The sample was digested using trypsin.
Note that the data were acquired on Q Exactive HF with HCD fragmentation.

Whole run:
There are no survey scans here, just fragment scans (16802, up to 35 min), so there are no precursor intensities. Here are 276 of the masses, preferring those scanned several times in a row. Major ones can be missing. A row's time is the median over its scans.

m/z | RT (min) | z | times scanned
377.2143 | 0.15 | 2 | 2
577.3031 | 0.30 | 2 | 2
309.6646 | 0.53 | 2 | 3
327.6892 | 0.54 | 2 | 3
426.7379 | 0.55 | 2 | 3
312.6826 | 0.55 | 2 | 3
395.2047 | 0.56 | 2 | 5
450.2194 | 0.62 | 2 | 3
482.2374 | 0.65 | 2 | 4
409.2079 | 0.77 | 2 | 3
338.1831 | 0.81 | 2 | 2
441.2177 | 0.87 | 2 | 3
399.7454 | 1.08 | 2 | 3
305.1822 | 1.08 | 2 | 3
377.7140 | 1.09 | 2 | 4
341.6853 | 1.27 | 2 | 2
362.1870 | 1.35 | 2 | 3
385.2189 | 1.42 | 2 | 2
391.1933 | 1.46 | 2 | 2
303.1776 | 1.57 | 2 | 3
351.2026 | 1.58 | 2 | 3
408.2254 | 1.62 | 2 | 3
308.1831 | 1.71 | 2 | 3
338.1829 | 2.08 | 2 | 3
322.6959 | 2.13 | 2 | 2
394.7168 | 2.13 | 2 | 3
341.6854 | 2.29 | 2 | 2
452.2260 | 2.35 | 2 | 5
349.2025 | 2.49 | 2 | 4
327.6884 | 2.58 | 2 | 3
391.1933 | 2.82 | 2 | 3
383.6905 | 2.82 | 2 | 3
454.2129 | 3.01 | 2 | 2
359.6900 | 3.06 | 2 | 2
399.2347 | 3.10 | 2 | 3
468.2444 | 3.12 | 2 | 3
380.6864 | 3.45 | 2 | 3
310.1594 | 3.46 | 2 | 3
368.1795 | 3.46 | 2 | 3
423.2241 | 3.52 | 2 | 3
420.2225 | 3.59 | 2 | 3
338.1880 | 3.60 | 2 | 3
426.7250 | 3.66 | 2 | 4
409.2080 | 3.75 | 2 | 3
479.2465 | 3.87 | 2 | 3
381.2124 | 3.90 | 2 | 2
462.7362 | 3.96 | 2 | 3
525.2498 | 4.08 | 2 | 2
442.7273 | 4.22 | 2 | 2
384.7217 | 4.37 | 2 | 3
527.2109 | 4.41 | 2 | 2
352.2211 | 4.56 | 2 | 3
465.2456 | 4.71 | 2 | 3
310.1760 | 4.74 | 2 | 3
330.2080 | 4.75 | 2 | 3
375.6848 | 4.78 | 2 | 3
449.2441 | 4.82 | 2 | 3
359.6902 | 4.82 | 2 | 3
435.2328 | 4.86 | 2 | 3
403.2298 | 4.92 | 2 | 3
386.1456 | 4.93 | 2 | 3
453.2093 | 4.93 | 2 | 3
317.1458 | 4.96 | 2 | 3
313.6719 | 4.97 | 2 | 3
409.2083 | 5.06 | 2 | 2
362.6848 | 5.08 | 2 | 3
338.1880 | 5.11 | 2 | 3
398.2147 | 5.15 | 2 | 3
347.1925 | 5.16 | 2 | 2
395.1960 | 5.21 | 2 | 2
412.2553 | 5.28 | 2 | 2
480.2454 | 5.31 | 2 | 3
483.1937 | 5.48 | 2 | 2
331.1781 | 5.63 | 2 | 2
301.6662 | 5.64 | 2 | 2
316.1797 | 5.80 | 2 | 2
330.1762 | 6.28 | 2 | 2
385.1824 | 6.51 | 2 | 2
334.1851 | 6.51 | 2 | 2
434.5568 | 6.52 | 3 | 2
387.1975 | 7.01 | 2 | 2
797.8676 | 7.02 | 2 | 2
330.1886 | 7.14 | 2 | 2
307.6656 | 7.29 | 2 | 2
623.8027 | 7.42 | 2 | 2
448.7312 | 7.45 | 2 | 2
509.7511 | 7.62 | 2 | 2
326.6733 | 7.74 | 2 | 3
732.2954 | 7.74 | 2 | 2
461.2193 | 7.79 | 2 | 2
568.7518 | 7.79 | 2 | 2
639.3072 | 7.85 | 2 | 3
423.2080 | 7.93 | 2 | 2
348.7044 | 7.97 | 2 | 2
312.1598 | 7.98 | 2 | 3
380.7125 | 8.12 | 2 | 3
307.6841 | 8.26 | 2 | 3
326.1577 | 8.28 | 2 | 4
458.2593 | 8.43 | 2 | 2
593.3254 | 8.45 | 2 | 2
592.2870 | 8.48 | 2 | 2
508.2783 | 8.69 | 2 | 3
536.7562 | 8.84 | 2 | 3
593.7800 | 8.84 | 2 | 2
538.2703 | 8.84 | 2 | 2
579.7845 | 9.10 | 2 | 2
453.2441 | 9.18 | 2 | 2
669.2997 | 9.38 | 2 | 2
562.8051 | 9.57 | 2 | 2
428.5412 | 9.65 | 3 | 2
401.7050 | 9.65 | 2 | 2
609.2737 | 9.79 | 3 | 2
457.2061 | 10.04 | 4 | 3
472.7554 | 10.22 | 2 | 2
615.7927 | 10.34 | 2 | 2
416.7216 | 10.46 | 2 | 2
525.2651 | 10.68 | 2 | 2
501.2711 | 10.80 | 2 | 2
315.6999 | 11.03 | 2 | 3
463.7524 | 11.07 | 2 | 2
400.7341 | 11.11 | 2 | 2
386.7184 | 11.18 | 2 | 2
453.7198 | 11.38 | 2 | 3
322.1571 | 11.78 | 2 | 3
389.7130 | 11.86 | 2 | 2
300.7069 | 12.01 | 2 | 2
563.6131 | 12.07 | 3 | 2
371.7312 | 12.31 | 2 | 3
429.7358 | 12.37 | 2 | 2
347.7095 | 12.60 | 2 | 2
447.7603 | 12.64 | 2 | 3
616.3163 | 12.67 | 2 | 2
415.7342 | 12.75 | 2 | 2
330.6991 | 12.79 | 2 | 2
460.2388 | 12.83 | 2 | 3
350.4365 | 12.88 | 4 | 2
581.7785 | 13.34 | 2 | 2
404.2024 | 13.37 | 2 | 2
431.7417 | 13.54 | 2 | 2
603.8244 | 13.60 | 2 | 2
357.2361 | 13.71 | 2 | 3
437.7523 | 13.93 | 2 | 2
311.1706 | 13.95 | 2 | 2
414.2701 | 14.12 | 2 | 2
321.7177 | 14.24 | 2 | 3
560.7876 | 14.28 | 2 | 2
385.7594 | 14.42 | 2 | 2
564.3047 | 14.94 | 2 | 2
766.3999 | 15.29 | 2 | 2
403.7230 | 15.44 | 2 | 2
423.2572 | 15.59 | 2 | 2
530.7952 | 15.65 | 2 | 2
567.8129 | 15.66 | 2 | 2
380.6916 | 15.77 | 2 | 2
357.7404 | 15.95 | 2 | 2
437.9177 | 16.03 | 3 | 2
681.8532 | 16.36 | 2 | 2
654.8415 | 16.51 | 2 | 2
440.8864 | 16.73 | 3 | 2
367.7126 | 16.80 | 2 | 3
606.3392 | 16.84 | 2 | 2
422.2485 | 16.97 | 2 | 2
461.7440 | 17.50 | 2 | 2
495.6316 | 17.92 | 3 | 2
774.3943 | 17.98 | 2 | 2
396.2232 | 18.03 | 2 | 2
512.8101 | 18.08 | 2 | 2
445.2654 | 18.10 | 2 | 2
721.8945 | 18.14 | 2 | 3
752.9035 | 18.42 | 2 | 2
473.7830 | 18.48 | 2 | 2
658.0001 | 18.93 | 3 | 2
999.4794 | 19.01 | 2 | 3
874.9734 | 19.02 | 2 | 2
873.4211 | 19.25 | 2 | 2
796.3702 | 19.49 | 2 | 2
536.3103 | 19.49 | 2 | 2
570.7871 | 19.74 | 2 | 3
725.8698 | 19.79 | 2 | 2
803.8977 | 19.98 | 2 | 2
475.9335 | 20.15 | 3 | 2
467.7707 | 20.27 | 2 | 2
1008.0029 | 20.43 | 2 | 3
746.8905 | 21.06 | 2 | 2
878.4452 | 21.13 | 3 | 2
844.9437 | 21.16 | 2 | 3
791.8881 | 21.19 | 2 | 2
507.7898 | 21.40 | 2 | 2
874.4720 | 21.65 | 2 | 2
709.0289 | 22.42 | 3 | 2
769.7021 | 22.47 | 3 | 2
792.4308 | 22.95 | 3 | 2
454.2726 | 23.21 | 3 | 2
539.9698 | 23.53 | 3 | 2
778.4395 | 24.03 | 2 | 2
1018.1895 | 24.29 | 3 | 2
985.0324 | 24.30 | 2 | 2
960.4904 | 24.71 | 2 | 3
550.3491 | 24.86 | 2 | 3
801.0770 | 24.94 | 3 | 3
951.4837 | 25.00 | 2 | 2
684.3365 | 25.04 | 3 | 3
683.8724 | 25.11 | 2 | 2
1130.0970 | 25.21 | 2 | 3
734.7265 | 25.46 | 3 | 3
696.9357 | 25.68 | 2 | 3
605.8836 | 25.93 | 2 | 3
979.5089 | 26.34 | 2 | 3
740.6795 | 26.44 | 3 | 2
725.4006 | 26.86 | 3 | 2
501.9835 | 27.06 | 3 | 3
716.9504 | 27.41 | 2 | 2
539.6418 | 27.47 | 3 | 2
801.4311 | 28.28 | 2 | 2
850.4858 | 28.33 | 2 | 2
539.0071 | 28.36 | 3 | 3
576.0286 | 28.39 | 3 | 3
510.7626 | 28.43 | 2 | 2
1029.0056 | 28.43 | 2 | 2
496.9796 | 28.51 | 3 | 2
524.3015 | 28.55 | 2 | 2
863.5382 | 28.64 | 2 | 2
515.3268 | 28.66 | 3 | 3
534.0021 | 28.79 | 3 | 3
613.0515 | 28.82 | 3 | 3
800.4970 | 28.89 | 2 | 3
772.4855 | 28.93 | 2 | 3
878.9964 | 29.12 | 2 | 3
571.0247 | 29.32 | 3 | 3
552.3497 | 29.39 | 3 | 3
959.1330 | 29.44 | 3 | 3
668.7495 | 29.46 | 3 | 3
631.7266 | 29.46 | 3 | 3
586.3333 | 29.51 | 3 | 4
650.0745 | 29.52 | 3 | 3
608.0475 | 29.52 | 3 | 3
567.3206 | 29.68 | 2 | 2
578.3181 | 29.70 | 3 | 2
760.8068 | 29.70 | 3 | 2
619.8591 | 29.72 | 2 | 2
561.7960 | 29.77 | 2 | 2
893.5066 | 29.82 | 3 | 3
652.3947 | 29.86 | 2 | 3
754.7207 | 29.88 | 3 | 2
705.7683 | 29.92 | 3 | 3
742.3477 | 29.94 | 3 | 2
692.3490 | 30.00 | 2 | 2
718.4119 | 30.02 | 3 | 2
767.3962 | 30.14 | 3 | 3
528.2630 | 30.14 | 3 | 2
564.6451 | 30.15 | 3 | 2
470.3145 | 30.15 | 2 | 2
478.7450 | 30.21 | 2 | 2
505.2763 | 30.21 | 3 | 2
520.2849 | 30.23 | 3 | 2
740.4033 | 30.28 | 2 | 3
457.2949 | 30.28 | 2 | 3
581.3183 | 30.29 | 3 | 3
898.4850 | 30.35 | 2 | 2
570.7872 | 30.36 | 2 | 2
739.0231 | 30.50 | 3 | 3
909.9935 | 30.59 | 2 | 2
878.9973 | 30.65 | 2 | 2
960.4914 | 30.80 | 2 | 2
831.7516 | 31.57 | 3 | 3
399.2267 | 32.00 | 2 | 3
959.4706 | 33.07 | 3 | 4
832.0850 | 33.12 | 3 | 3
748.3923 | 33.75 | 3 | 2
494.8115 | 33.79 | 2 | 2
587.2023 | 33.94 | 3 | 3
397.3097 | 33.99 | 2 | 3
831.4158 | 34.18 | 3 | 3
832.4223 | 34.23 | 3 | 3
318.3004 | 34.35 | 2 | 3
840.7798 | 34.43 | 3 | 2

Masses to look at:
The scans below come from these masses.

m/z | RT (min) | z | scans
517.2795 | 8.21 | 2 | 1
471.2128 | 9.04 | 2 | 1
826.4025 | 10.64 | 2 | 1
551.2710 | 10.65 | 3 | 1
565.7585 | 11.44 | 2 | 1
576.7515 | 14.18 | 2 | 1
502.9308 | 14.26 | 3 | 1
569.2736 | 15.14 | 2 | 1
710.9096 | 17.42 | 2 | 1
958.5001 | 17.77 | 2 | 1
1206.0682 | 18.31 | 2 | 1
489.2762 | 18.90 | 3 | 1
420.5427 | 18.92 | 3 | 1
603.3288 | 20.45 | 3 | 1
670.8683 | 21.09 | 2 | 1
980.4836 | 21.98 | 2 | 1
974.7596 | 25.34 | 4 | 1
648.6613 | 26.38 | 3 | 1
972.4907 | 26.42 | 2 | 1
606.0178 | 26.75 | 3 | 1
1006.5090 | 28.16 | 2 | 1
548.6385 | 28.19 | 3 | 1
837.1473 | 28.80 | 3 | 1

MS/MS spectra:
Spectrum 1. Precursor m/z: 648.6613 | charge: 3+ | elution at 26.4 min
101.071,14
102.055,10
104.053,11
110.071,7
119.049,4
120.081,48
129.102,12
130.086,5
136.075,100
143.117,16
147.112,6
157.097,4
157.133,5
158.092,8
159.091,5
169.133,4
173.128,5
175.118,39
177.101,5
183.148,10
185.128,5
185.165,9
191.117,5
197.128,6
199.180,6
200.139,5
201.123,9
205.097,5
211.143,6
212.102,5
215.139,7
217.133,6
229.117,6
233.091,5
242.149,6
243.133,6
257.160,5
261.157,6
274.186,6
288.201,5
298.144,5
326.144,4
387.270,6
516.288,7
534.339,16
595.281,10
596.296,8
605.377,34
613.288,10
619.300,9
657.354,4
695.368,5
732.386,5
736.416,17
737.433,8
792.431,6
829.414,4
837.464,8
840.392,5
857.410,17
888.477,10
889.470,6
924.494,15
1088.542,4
Matched peaks:
136.075,Imm-Y
120.081,Imm-F
175.118,y1
605.377,y5
736.416,y6
857.410,b8
534.339,y4
924.494,y8
104.053,Imm-M
595.281,b6-H2O
613.288,b6
183.148,a2
837.464,y7
158.092,y1-NH3
211.143,b2
387.270,y3
261.157,internal-FL
274.186,y2
257.160,y2-NH3
212.102,internal-PN
840.392,b8-NH3
326.144,internal-PNN
829.414,a8
Call: LPNNSSPFYSTMAFLVR
Probability correct: 0.99

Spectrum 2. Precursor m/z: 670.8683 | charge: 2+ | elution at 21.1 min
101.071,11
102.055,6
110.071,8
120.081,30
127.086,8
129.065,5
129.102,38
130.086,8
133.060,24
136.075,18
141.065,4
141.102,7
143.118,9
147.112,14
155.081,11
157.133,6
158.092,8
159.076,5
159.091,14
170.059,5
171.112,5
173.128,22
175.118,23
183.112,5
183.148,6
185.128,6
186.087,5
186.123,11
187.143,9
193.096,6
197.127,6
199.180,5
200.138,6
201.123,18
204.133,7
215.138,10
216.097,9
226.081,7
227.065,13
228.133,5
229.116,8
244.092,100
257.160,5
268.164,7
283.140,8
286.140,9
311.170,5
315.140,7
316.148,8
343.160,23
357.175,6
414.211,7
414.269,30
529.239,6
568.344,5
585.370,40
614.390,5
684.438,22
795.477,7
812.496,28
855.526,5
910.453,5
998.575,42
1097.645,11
Matched peaks:
244.092,b2
998.575,y8
585.370,y5
812.496,y7
175.118,y1
343.160,b3
173.128,internal-TV-CO
684.438,y6
201.123,internal-TV
159.091,Imm-W
227.065,b2-NH3
1097.645,y9
101.071,Imm-Q
215.138,internal-LT
216.097,a2
187.143,internal-LT-CO
158.092,y1-NH3
226.081,b2-H2O
795.477,y7-NH3
414.211,internal-QVW
529.239,b4
200.138,internal-QV-CO
197.127,internal-VP
568.344,y5-NH3
228.133,internal-QV
257.160,y2-NH3
183.112,internal-TV-H2O
Call: DQVWQVPLTVR
Probability correct: 0.99

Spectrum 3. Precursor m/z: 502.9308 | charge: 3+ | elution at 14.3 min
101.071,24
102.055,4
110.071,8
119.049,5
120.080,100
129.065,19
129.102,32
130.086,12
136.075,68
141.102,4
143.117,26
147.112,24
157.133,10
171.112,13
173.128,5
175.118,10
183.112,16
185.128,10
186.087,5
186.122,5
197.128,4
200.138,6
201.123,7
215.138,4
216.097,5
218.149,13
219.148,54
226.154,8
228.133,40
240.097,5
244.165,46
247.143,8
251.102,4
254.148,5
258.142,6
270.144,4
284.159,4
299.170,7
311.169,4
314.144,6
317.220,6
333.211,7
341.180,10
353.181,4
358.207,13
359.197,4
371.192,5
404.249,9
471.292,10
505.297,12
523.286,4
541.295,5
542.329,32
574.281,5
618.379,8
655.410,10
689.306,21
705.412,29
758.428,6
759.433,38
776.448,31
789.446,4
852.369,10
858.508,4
Matched peaks:
136.075,Imm-Y
244.165,y2
542.329,y5
129.102,y1-H2O
147.112,y1
689.306,b7
358.207,y3
130.086,y1-NH3
341.180,b3-H2O
655.410,y6
471.292,y4
852.369,b8
226.154,y2-H2O
299.170,internal-AIN
574.281,b6
216.097,internal-SGA
102.055,Imm-E
Call: KTESGADYLAINPK
Probability correct: 0.99

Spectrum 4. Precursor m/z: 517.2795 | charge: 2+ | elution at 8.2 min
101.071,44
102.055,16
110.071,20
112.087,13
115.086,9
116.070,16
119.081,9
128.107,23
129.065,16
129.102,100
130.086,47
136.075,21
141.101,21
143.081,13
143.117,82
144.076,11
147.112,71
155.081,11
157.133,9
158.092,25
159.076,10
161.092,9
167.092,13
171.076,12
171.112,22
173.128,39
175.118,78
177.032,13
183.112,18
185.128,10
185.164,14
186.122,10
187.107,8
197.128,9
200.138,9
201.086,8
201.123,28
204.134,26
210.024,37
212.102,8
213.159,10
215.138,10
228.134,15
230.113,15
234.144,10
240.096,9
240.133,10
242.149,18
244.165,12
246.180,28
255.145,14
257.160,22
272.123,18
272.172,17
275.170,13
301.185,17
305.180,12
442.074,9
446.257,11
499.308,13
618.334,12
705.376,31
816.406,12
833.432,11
Matched peaks:
129.102,y1-H2O
147.112,y1
130.086,y1-NH3
101.071,Imm-Q
173.128,a2
705.376,y7
201.123,b2
246.180,y2
272.123,internal-AAE
183.112,b2-H2O
301.185,a3
102.055,Imm-E
816.406,y8-NH3
833.432,y8
446.257,y4
Call: VTQSTAAEVK
Probability correct: 0.95

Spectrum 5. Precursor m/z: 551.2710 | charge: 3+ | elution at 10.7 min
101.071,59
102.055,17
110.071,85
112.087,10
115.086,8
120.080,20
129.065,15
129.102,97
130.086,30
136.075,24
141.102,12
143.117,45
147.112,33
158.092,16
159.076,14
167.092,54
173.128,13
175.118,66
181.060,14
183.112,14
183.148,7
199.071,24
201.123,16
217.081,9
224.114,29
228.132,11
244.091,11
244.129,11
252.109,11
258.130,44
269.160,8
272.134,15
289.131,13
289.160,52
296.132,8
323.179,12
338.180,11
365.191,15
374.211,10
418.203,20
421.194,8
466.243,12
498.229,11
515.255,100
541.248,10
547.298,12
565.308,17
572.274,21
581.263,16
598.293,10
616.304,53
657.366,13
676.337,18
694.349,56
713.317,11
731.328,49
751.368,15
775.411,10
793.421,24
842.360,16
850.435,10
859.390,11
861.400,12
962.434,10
Matched peaks:
515.255,y4
110.071,Imm-H
175.118,y1
101.071,Imm-Q
694.349,b6
616.304,y5
289.160,y2
731.328,y6
143.117,a1
258.130,y4²⁺
793.421,b7
199.071,internal-DT-H2O
418.203,y3
676.337,b6-H2O
102.055,Imm-E
565.308,b5
158.092,y1-NH3
842.360,y7-NH3
201.123,internal-TV
272.134,y2-NH3
365.191,b3
183.112,internal-TV-H2O
173.128,internal-TV-CO
466.243,b4
547.298,b5-H2O
244.091,internal-QD
498.229,y4-NH3
859.390,y7
228.132,b2
338.180,internal-HTV
713.317,y6-H2O
112.087,Imm-R-NH3
598.293,y5-H2O
775.411,b7-H2O
217.081,internal-DT
296.132,internal-GHT
421.194,y7-H2O²⁺
Call: (cam)-IGHTVEVQDTPENR
Probability correct: 0.65
Competing matches: IGH(cam)TVEVQDTPENR, 0.05
The fragments leave the site open.

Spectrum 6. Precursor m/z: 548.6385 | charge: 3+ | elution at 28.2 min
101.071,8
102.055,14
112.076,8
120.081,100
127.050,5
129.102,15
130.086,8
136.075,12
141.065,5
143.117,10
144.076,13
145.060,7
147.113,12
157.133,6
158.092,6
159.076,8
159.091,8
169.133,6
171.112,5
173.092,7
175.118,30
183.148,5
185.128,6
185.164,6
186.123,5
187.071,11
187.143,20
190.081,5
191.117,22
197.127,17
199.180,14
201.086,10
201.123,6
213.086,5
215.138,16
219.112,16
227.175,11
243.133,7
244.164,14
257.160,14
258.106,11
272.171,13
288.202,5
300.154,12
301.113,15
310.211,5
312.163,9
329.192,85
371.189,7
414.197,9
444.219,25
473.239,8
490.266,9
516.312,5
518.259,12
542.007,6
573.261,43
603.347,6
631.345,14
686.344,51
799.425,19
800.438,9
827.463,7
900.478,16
Matched peaks:
120.081,Imm-F
329.192,y3
686.344,y6
573.261,y5
175.118,y1
444.219,y4
191.117,a2
187.143,internal-LT-CO
799.425,y7
197.127,internal-LT-H2O
215.138,internal-LT
219.112,b2
900.478,y8
631.345,b6
199.180,internal-LL-CO
102.055,Imm-E
272.171,y2
518.259,b5
300.154,internal-EGL
187.071,internal-EG
227.175,internal-LL
258.106,internal-AEG
143.117,internal-GL-CO
201.086,internal-AE
490.266,a5
312.163,y3-NH3
159.076,internal-EG-CO
827.463,b8-H2O
173.092,internal-AE-CO
243.133,internal-LE
371.189,internal-AEGL
603.347,a6
158.092,y1-NH3
171.112,internal-GL
Call: FAEGLLLTLLEDGPR
Probability correct: 0.99

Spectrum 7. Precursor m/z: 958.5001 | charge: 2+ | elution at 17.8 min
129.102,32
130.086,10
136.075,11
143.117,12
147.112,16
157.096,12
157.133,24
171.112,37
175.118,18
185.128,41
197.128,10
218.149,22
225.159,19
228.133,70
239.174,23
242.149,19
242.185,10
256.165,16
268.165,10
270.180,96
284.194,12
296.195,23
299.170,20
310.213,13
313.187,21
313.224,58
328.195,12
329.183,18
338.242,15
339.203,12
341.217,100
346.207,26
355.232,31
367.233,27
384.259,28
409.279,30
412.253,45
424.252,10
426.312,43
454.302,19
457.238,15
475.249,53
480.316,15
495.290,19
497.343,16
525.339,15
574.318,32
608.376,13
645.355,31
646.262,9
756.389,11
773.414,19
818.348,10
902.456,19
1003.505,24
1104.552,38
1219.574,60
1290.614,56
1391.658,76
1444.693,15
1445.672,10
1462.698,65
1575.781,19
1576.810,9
Matched peaks:
341.217,b4
270.180,b3
1391.658,y13
228.133,internal-GVA
1462.698,y14
1219.574,y11
313.224,a4
1290.614,y12
475.249,y4
185.128,internal-AL
1104.552,y10
171.112,b2
129.102,y1-H2O
574.318,y5
355.232,internal-VALA
645.355,y6
346.207,y3
157.133,internal-AL-CO
1003.505,y9
218.149,y2
299.170,internal-QAV
1575.781,y15
773.414,y7
454.302,b5
902.456,y8
329.183,y3-NH3
147.112,y1
256.165,internal-ALA
497.343,a6
457.238,y4-H2O
1444.693,y14-H2O
525.339,b6
608.376,b7-H2O
284.194,internal-VAL
157.096,internal-GV
328.195,y3-H2O
143.117,a2
756.389,y7-NH3
242.185,a3
1445.672,y14-NH3
130.086,y1-NH3
Call: LGVALATADTTEQAVEQAK
Probability correct: 0.99

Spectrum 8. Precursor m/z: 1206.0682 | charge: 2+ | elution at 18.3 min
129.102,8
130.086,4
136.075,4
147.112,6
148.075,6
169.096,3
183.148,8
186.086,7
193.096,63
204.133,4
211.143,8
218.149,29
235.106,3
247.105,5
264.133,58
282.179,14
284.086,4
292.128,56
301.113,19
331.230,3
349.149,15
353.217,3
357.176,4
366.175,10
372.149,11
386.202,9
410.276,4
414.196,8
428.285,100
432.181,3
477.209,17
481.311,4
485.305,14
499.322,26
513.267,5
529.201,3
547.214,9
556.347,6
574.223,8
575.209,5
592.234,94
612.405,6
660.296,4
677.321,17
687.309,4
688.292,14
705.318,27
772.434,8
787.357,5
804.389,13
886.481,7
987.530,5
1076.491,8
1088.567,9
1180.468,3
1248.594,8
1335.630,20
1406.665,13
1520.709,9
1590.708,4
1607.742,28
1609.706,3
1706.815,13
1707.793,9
Matched peaks: none
Call: unknown

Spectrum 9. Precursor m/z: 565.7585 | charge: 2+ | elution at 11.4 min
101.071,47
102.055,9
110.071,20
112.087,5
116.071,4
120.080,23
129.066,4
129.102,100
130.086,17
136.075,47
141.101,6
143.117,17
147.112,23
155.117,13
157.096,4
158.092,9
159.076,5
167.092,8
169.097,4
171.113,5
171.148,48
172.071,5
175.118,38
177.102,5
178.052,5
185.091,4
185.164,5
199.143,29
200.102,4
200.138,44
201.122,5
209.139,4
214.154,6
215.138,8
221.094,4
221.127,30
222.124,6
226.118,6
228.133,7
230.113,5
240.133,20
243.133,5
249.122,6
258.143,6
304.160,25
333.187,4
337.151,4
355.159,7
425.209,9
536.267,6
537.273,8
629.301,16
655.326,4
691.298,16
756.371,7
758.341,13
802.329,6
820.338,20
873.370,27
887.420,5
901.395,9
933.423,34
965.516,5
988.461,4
Matched peaks:
136.075,Imm-Y
175.118,y1
873.370,y7
120.080,Imm-F
240.133,b2-H2O
629.301,y5
758.341,y6
425.209,y3
102.055,a1
158.092,y1-NH3
355.159,b3-H2O
258.143,b2
112.087,Imm-R-NH3
Call: EKDEGFSYR
Probability correct: 0.99

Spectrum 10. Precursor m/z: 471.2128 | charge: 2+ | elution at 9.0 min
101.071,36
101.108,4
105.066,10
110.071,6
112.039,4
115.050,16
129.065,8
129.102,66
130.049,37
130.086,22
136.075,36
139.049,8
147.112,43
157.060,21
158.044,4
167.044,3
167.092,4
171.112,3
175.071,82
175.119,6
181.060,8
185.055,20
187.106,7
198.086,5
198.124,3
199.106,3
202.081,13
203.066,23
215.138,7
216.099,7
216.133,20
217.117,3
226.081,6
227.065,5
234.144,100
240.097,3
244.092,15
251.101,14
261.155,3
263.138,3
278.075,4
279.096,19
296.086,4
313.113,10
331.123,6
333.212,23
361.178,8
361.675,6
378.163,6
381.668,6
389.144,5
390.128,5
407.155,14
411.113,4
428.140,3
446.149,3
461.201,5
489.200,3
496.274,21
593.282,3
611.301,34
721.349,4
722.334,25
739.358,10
Matched peaks:
234.144,y2
175.071,a2
129.102,y1-H2O
147.112,y1
136.075,Imm-Y
101.071,Imm-Q
611.301,y5
722.334,y6-NH3
203.066,b2
333.212,y3
130.086,y1-NH3
496.274,y4
216.133,y2-H2O
185.055,b2-H2O
279.096,internal-DY
244.092,internal-QD
407.155,internal-QDY
251.101,internal-DY-CO
313.113,b3-H2O
739.358,y6
361.178,y6-H2O²⁺
216.099,internal-SQ
187.106,internal-VS
378.163,internal-DYV
331.123,b3
198.086,internal-SQ-H2O
101.108,Imm-K
721.349,y6-H2O
428.140,b4-H2O
263.138,internal-YV
217.117,y2-NH3
446.149,b4
Call: DSQDYVSK
Probability correct: 0.99

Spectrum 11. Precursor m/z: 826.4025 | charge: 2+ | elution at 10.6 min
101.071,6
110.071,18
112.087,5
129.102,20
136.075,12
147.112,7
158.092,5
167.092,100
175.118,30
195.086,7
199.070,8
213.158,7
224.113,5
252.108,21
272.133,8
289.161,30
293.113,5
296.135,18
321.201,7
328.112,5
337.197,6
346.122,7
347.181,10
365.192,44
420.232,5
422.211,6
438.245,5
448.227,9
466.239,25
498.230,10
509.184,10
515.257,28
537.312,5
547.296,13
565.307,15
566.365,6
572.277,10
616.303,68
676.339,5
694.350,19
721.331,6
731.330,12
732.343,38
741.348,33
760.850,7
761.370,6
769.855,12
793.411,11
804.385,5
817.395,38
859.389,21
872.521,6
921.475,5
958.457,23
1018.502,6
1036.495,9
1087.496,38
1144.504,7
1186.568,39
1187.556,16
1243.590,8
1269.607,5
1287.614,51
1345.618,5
Matched peaks:
616.303,y5
1287.614,y11
365.192,b3
1186.568,y10
1087.496,y9
732.343,y12-H2O²⁺
817.395,precursor-H2O²⁺
741.348,y12²⁺
289.161,y2
175.118,y1
515.257,y4
466.239,b4
958.457,y8
859.389,y7
252.108,internal-GH(cam)
694.350,b6
110.071,Imm-H
296.135,internal-H(cam)T
565.307,b5
547.296,b5-H2O
769.855,y13²⁺
731.330,y6
793.411,b7
498.230,y4-NH3
347.181,b3-H2O
448.227,b4-H2O
1036.495,b9
272.133,y2-NH3
760.850,y13-H2O²⁺
337.197,a3
101.071,Imm-Q
112.087,Imm-R-NH3
537.312,a5
1269.607,y11-H2O
158.092,y1-NH3
438.245,a4
224.113,internal-GH(cam)-CO
921.475,b8
676.339,b6-H2O
Call: IGH(cam)TVEVQDTPENR
Probability correct: 0.60
Competing matches: (cam)-IGHTVEVQDTPENR, 0.15
The fragments leave the site open.

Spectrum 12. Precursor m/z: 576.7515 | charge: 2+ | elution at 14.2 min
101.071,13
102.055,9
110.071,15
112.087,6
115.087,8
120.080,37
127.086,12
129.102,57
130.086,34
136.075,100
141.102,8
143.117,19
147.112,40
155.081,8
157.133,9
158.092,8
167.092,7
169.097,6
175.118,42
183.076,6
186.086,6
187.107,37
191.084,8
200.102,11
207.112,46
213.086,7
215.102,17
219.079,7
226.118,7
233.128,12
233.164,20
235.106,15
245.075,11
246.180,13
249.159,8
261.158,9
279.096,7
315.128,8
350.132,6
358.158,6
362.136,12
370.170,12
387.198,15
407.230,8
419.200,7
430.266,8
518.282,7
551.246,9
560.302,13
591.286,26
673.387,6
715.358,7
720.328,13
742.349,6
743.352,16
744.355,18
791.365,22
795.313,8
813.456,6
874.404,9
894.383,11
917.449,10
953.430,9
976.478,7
Matched peaks:
175.118,y1
120.080,Imm-F
187.107,a2
591.286,y5
791.365,y7
215.102,b2
387.198,y3
720.328,y6
370.170,y3-NH3
362.136,b3
102.055,Imm-E
874.404,y8-CH4SO
158.092,y1-NH3
112.087,Imm-R-NH3
Call: DVM(ox)AEGFPDR
Probability correct: 0.99

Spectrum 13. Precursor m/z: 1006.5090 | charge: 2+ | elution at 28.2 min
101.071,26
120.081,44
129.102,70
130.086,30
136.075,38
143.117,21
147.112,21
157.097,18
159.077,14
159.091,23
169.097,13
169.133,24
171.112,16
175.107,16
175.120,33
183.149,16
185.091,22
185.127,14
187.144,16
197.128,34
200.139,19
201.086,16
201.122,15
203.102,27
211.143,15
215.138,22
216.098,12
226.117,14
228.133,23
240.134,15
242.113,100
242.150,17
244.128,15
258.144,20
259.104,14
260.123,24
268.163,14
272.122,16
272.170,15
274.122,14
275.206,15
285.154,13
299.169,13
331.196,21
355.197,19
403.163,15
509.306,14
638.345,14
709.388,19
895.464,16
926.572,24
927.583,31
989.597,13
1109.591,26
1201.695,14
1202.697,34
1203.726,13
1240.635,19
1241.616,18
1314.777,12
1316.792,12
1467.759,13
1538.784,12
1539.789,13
Matched peaks:
129.102,y1-H2O
136.075,Imm-Y
130.086,y1-NH3
1109.591,y9
159.091,Imm-W
147.112,y1
1240.635,y10
709.388,y6
895.464,y7
275.206,y2
638.345,y5
509.306,y4
1539.789,y13 iso1
1467.759,y12
1538.784,y13
Call: GSDTLANLMTLWAEAYKK
Probability correct: 0.99

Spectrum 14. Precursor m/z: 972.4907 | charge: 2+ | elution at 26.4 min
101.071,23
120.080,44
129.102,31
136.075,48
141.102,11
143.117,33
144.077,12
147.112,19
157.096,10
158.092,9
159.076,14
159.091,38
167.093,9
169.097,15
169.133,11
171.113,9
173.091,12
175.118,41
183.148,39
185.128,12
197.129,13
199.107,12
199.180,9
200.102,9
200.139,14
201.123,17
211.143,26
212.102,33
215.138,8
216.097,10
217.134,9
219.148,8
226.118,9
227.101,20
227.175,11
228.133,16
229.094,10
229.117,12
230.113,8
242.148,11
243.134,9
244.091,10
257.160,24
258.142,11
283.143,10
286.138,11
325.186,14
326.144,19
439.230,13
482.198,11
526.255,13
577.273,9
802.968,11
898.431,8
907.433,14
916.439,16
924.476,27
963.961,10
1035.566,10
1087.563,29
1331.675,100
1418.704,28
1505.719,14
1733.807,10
The same neutral mass as scan 1, at another charge and at about the same time. The peaks in common include that scan's b2, y1 and y8.
Matched peaks:
1331.675,y11
136.075,Imm-Y
120.080,Imm-F
175.118,y1
183.148,a2
212.102,internal-PN
1087.563,y9
1418.704,y12
924.476,y8
211.143,b2
257.160,y2-NH3
326.144,internal-PNN
907.433,y16-NH3²⁺
1505.719,y13
325.186,b3
439.230,b4
526.255,b5
1733.807,y15
229.094,internal-NN
963.961,precursor-NH3²⁺
158.092,y1-NH3
Call: LPNNSSPFYSTMAFLVR
Probability correct: 0.90

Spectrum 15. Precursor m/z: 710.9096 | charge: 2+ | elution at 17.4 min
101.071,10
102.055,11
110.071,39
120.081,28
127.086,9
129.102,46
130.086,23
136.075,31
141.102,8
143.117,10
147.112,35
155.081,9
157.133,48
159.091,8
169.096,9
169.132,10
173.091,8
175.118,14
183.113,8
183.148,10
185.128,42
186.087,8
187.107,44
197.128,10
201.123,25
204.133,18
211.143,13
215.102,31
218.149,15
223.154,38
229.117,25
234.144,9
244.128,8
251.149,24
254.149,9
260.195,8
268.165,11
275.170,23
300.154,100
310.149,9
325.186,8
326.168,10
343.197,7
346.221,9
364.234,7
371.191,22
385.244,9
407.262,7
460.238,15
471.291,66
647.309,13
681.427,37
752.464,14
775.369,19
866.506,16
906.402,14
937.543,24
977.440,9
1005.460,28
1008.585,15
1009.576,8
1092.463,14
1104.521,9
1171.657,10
Matched peaks:
300.154,b3
471.291,y5
157.133,a2
129.102,y1-H2O
187.107,y2-NH3
185.128,b2
681.427,y7
147.112,y1
201.123,internal-DL-CO
229.117,internal-DL
937.543,y10
275.170,y3
130.086,y1-NH3
371.191,internal-ADLA
204.133,y2
866.506,y9
1008.585,y11
752.464,y8
211.143,internal-PL
268.165,internal-PVA
183.148,internal-PL-CO
169.132,internal-PV-CO
197.128,internal-PV
169.096,internal-AP
141.102,internal-AP-CO
325.186,internal-PVAG
186.087,internal-AN
407.262,internal-PLPV
Call: LADLAANAPLPVAGK
Probability correct: 0.99

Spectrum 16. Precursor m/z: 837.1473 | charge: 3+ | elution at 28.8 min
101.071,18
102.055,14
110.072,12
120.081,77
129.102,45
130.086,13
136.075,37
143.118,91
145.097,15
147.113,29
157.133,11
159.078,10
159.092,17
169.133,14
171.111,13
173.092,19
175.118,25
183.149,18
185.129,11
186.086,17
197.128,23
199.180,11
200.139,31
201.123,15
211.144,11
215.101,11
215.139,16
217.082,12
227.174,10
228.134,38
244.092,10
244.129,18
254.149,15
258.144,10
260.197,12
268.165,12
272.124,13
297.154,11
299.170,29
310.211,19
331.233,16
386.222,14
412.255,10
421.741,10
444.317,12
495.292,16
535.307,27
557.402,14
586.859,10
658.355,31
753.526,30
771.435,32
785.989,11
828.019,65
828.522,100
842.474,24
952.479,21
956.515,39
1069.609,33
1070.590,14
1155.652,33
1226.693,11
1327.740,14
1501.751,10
Matched peaks:
143.118,a1
129.102,y1-H2O
956.515,b8
136.075,Imm-Y
1069.609,b9
1155.652,y11
771.435,b6
658.355,b5
753.526,y7
147.113,y1
299.170,internal-LAN
842.474,b7
310.211,internal-PVL
101.071,Imm-Q
331.233,y3
495.292,b4
557.402,y5
1327.740,y13
102.055,Imm-E
171.111,b1
130.086,y1-NH3
444.317,y4
268.165,b2
260.197,y2
1226.693,y12
244.092,internal-AGD
412.255,internal-LANL
Call: (cam)-IPVQYLANLLTAGDTEPVLLALK
Probability correct: 0.55

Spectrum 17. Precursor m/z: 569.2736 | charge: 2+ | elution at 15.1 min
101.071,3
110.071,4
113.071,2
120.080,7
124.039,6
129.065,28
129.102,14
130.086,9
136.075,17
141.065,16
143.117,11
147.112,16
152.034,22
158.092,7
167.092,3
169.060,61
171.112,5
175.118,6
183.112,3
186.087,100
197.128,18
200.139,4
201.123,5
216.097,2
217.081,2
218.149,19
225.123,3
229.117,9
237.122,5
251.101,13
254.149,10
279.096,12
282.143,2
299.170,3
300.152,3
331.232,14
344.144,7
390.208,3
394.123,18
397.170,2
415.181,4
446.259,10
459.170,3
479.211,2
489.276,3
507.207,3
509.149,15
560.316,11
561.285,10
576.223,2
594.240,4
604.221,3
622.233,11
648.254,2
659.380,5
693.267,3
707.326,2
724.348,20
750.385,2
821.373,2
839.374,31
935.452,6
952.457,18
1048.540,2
Matched peaks:
186.087,b2
169.060,b2-NH3
839.374,y7
724.348,y6
218.149,y2
394.123,internal-DYD
952.457,y8
136.075,Imm-Y
147.112,y1
509.149,internal-DYDD
331.232,y3
129.102,y1-H2O
251.101,internal-DY-CO
279.096,internal-DY
561.285,y5
446.259,y4
130.086,y1-NH3
229.117,internal-ID
344.144,internal-DDL
158.092,a2
201.123,y2-NH3
415.181,internal-DDLA
200.139,y2-H2O
507.207,internal-IDYD
300.152,internal-DLA
299.170,b3
101.071,Imm-Q
707.326,y6-NH3
282.143,b3-NH3
397.170,b4-NH3
Call: GQIDYDDLAK
Probability correct: 0.99

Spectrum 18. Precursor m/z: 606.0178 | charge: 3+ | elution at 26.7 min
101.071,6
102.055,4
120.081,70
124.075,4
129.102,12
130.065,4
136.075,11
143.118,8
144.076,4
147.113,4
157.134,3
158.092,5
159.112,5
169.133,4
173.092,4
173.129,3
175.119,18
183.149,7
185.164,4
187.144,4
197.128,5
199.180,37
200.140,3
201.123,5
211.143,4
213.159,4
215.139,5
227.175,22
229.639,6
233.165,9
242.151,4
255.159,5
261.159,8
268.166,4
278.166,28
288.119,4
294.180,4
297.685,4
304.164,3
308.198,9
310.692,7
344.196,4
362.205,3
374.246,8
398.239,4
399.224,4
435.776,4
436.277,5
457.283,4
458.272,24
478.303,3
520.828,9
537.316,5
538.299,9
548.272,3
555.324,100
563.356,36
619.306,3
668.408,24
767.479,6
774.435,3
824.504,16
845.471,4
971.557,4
Matched peaks:
555.324,y5
120.081,Imm-F
199.180,a2
278.166,y5²⁺
458.272,y4
668.408,y6
227.175,b2
175.119,y1
824.504,y8
308.198,internal-LPP
538.299,y5-NH3
233.165,internal-IF-CO
374.246,b3
261.159,internal-IF
183.149,internal-LP-CO
229.639,y4²⁺
767.479,y7
537.316,y5-H2O
215.139,internal-LT
197.128,internal-PV
158.092,y1-NH3
185.164,internal-VL-CO
173.092,internal-TA
187.144,internal-LT-CO
845.471,b8
211.143,internal-LP
169.133,internal-PV-CO
971.557,y9
344.196,y3-NH3
294.180,internal-PPV
288.119,internal-TAD
213.159,internal-VL
774.435,b7
304.164,internal-FGV
362.205,internal-FLT
Call: IIFLTADAFGVLPPVSR
Probability correct: 0.99

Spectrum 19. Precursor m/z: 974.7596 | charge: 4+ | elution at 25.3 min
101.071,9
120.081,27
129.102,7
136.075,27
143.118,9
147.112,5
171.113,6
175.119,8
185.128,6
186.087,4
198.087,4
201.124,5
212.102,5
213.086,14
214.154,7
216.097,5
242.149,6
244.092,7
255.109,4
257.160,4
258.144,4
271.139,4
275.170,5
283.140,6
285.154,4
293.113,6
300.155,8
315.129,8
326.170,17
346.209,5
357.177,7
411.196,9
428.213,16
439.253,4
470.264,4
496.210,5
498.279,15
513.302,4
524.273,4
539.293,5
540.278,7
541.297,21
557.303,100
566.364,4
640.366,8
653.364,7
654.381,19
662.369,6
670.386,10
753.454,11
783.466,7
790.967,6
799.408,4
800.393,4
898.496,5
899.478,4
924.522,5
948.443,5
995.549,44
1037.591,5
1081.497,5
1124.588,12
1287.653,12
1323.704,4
Matched peaks:
557.303,y5
995.549,y9
136.075,Imm-Y
120.081,Imm-F
541.297,b5
654.381,b6
326.170,internal-PDL
428.213,b4
498.279,y9²⁺
213.086,internal-PD
1287.653,y11
1124.588,y10
753.454,b7
670.386,y6
411.196,internal-PNAQ
143.118,internal-GI-CO
101.071,Imm-Q
315.129,internal-ADQ
300.155,b3
357.177,internal-DQL
653.364,y6-NH3
214.154,internal-QL-CO
540.278,y5-NH3
783.466,y7
244.092,internal-DQ
129.102,y1-H2O
283.140,internal-PNA
171.113,internal-GI
185.128,b2
293.113,internal-YE
242.149,internal-QL
201.124,internal-SL
275.170,y2
212.102,internal-PN
898.496,y8
1037.591,b11
346.209,y3
216.097,internal-NT
147.112,y1
513.302,a5
258.144,y2-NH3
285.154,internal-VGQ
198.087,internal-NT-H2O
186.087,internal-AN
524.273,b5-NH3
799.408,y14-H2O²⁺
271.139,internal-AAQ
439.253,internal-PDLI
257.160,y2-H2O
Call: IADQLIVGGGIANTFVAAQGNNVGQSLYEPDLIPNAQK
Probability correct: 0.99

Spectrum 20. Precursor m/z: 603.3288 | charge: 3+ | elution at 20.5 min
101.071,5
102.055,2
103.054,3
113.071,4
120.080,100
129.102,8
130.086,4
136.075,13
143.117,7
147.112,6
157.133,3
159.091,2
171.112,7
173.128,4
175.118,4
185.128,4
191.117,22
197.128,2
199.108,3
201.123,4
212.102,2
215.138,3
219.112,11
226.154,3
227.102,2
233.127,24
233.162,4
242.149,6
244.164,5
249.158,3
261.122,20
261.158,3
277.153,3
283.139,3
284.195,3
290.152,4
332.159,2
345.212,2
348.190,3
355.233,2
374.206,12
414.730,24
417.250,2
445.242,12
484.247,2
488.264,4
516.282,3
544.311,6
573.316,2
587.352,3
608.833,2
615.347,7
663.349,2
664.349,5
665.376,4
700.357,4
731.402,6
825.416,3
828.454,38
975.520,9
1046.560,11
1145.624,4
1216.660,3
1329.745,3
Matched peaks:
120.080,Imm-F
828.454,y7
414.730,y7²⁺
233.127,internal-PY-CO
191.117,a2
261.122,internal-PY
136.075,Imm-Y
445.242,internal-APYL
374.206,internal-PYL
1046.560,y9
219.112,b2
975.520,y8
129.102,y1-H2O
143.117,internal-AV-CO
615.347,internal-PYLAVA
171.112,internal-AV
147.112,y1
242.149,internal-AVA
544.311,internal-PYLAV
731.402,y6
1145.624,y10
185.128,internal-LA
665.376,y12²⁺
130.086,y1-NH3
488.264,y8²⁺
348.190,internal-YLA
249.158,internal-YL-CO
1216.660,y11
284.195,internal-LAV
277.153,internal-YL
199.108,internal-PT
1329.745,y12
157.133,internal-LA-CO
332.159,internal-APY
355.233,internal-LAVA
227.102,internal-PE
102.055,Imm-E
663.349,b6
608.833,y11²⁺
345.212,y3
484.247,internal-PETR
573.316,y10²⁺
Call: FAPYLAVAFPETRPTK
Probability correct: 0.95

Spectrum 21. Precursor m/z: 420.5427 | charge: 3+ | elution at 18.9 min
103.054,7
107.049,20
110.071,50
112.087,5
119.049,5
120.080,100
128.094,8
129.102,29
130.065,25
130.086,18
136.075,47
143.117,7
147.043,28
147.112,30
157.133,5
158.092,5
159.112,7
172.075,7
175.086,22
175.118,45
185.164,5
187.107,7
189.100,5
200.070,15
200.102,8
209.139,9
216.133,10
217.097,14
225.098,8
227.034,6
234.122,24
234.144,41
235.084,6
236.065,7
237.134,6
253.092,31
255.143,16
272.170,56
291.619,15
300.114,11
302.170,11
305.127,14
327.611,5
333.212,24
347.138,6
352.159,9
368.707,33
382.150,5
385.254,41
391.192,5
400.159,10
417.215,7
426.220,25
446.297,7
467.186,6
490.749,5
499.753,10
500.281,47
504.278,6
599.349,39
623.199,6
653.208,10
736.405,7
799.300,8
Matched peaks:
120.080,Imm-F
272.170,y2
110.071,Imm-H
500.281,y4
175.118,y1
385.254,y3
599.349,y5
368.707,y6²⁺
253.092,internal-DH
426.220,y7²⁺
234.122,a2
255.143,y2-NH3
400.159,internal-FDH
499.753,y8²⁺
352.159,internal-DHV
209.139,internal-HV-CO
225.098,internal-DH-CO
736.405,y6
417.215,y7-H2O²⁺
467.186,internal-DHVD
237.134,internal-HV
158.092,y1-NH3
490.749,y8-H2O²⁺
112.087,Imm-R-NH3
Call: NFFDHVDIPR
Probability correct: 0.99

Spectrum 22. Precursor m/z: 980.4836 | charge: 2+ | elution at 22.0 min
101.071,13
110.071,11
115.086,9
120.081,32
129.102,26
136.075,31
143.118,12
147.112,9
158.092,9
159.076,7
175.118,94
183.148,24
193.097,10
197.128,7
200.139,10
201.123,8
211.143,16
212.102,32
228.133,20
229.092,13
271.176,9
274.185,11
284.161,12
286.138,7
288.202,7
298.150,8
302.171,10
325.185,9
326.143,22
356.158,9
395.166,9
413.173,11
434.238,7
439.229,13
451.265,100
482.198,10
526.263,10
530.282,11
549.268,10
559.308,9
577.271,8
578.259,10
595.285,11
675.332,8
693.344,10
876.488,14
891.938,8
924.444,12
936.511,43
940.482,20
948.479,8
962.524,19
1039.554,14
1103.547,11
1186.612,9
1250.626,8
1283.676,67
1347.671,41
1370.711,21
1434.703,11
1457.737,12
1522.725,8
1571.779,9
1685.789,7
Compared with scan 14, this peptide measures about 15.99 Da heavier. The peaks in common include that scan's b2, b3, b4, b5 and y1. Shifted by that mass: scan 14's y8 to 940.482, y9 to 1103.547, y11 to 1347.671, y12 to 1434.703.
Matched peaks:
175.118,y1
1283.676,y11-CH4SO
1347.671,y11
120.081,Imm-F
136.075,Imm-Y
183.148,a2
326.143,internal-PNN
1370.711,y12-CH4SO
940.482,y8
211.143,b2
1039.554,y9-CH4SO
876.488,y8-CH4SO
439.229,b4
1457.737,y13-CH4SO
1434.703,y12
274.185,y2
1103.547,y9
595.285,b6-H2O
526.263,b5
158.092,y1-NH3
1571.779,y14-CH4SO
325.185,b3
948.479,precursor-CH4SO²⁺
1250.626,y10
Call: LPNNSSPFYSTM(ox)AFLVR
Probability correct: 0.99

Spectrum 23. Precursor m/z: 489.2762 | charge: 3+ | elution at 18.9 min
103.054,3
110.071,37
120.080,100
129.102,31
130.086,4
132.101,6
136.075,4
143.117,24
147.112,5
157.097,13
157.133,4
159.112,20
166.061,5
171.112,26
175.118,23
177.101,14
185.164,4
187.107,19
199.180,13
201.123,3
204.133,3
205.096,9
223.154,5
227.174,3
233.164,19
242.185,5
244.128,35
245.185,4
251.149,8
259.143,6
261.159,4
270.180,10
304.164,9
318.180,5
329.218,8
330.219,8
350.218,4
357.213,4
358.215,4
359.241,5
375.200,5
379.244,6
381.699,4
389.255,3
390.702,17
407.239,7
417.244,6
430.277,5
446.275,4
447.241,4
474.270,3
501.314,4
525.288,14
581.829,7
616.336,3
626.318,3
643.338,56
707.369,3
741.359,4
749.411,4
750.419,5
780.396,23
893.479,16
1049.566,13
Matched peaks:
120.080,Imm-F
643.338,y5
110.071,Imm-H
129.102,a2
171.112,internal-IG
143.117,internal-IG-CO
175.118,y1
780.396,y6
233.164,internal-FI-CO
390.702,y6²⁺
893.479,y7
177.101,internal-GF-CO
525.288,b10²⁺
1049.566,b10
157.097,b2
270.180,internal-IGV
304.164,b3
205.096,internal-GF
251.149,internal-IH
581.829,b11²⁺
407.239,internal-GVIH
417.244,b4
375.200,internal-GFIG
318.180,internal-GFI
223.154,internal-IH-CO
261.159,internal-FI
446.275,a5
381.699,y6-H2O²⁺
447.241,y7²⁺
350.218,internal-VIH
474.270,b5
389.255,a4
626.318,y5-NH3
Call: VGFIGVIHPELER
Probability correct: 0.99

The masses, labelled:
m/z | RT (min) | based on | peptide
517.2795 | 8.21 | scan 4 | VTQSTAAEVK
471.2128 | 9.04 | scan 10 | DSQDYVSK
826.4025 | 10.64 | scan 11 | IGH(cam)TVEVQDTPENR (uncertain)
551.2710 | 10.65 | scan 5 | (cam)-IGHTVEVQDTPENR (uncertain)
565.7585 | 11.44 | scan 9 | EKDEGFSYR
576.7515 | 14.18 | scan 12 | DVM(ox)AEGFPDR
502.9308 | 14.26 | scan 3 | KTESGADYLAINPK
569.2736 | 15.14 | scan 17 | GQIDYDDLAK
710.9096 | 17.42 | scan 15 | LADLAANAPLPVAGK
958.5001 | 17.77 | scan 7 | LGVALATADTTEQAVEQAK
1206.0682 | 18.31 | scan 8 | unknown
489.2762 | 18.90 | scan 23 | VGFIGVIHPELER
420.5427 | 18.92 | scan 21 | NFFDHVDIPR
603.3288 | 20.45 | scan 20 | FAPYLAVAFPETRPTK
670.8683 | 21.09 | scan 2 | DQVWQVPLTVR
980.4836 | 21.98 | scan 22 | LPNNSSPFYSTM(ox)AFLVR
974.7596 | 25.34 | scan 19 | IADQLIVGGGIANTFVAAQGNNVGQSLYEPDLIPNAQK
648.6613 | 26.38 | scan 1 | LPNNSSPFYSTMAFLVR
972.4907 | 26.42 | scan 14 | LPNNSSPFYSTMAFLVR
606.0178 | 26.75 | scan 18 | IIFLTADAFGVLPPVSR
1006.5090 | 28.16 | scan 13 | GSDTLANLMTLWAEAYKK
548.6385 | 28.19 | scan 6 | FAEGLLLTLLEDGPR
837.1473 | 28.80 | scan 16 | (cam)-IPVQYLANLLTAGDTEPVLLALK (uncertain)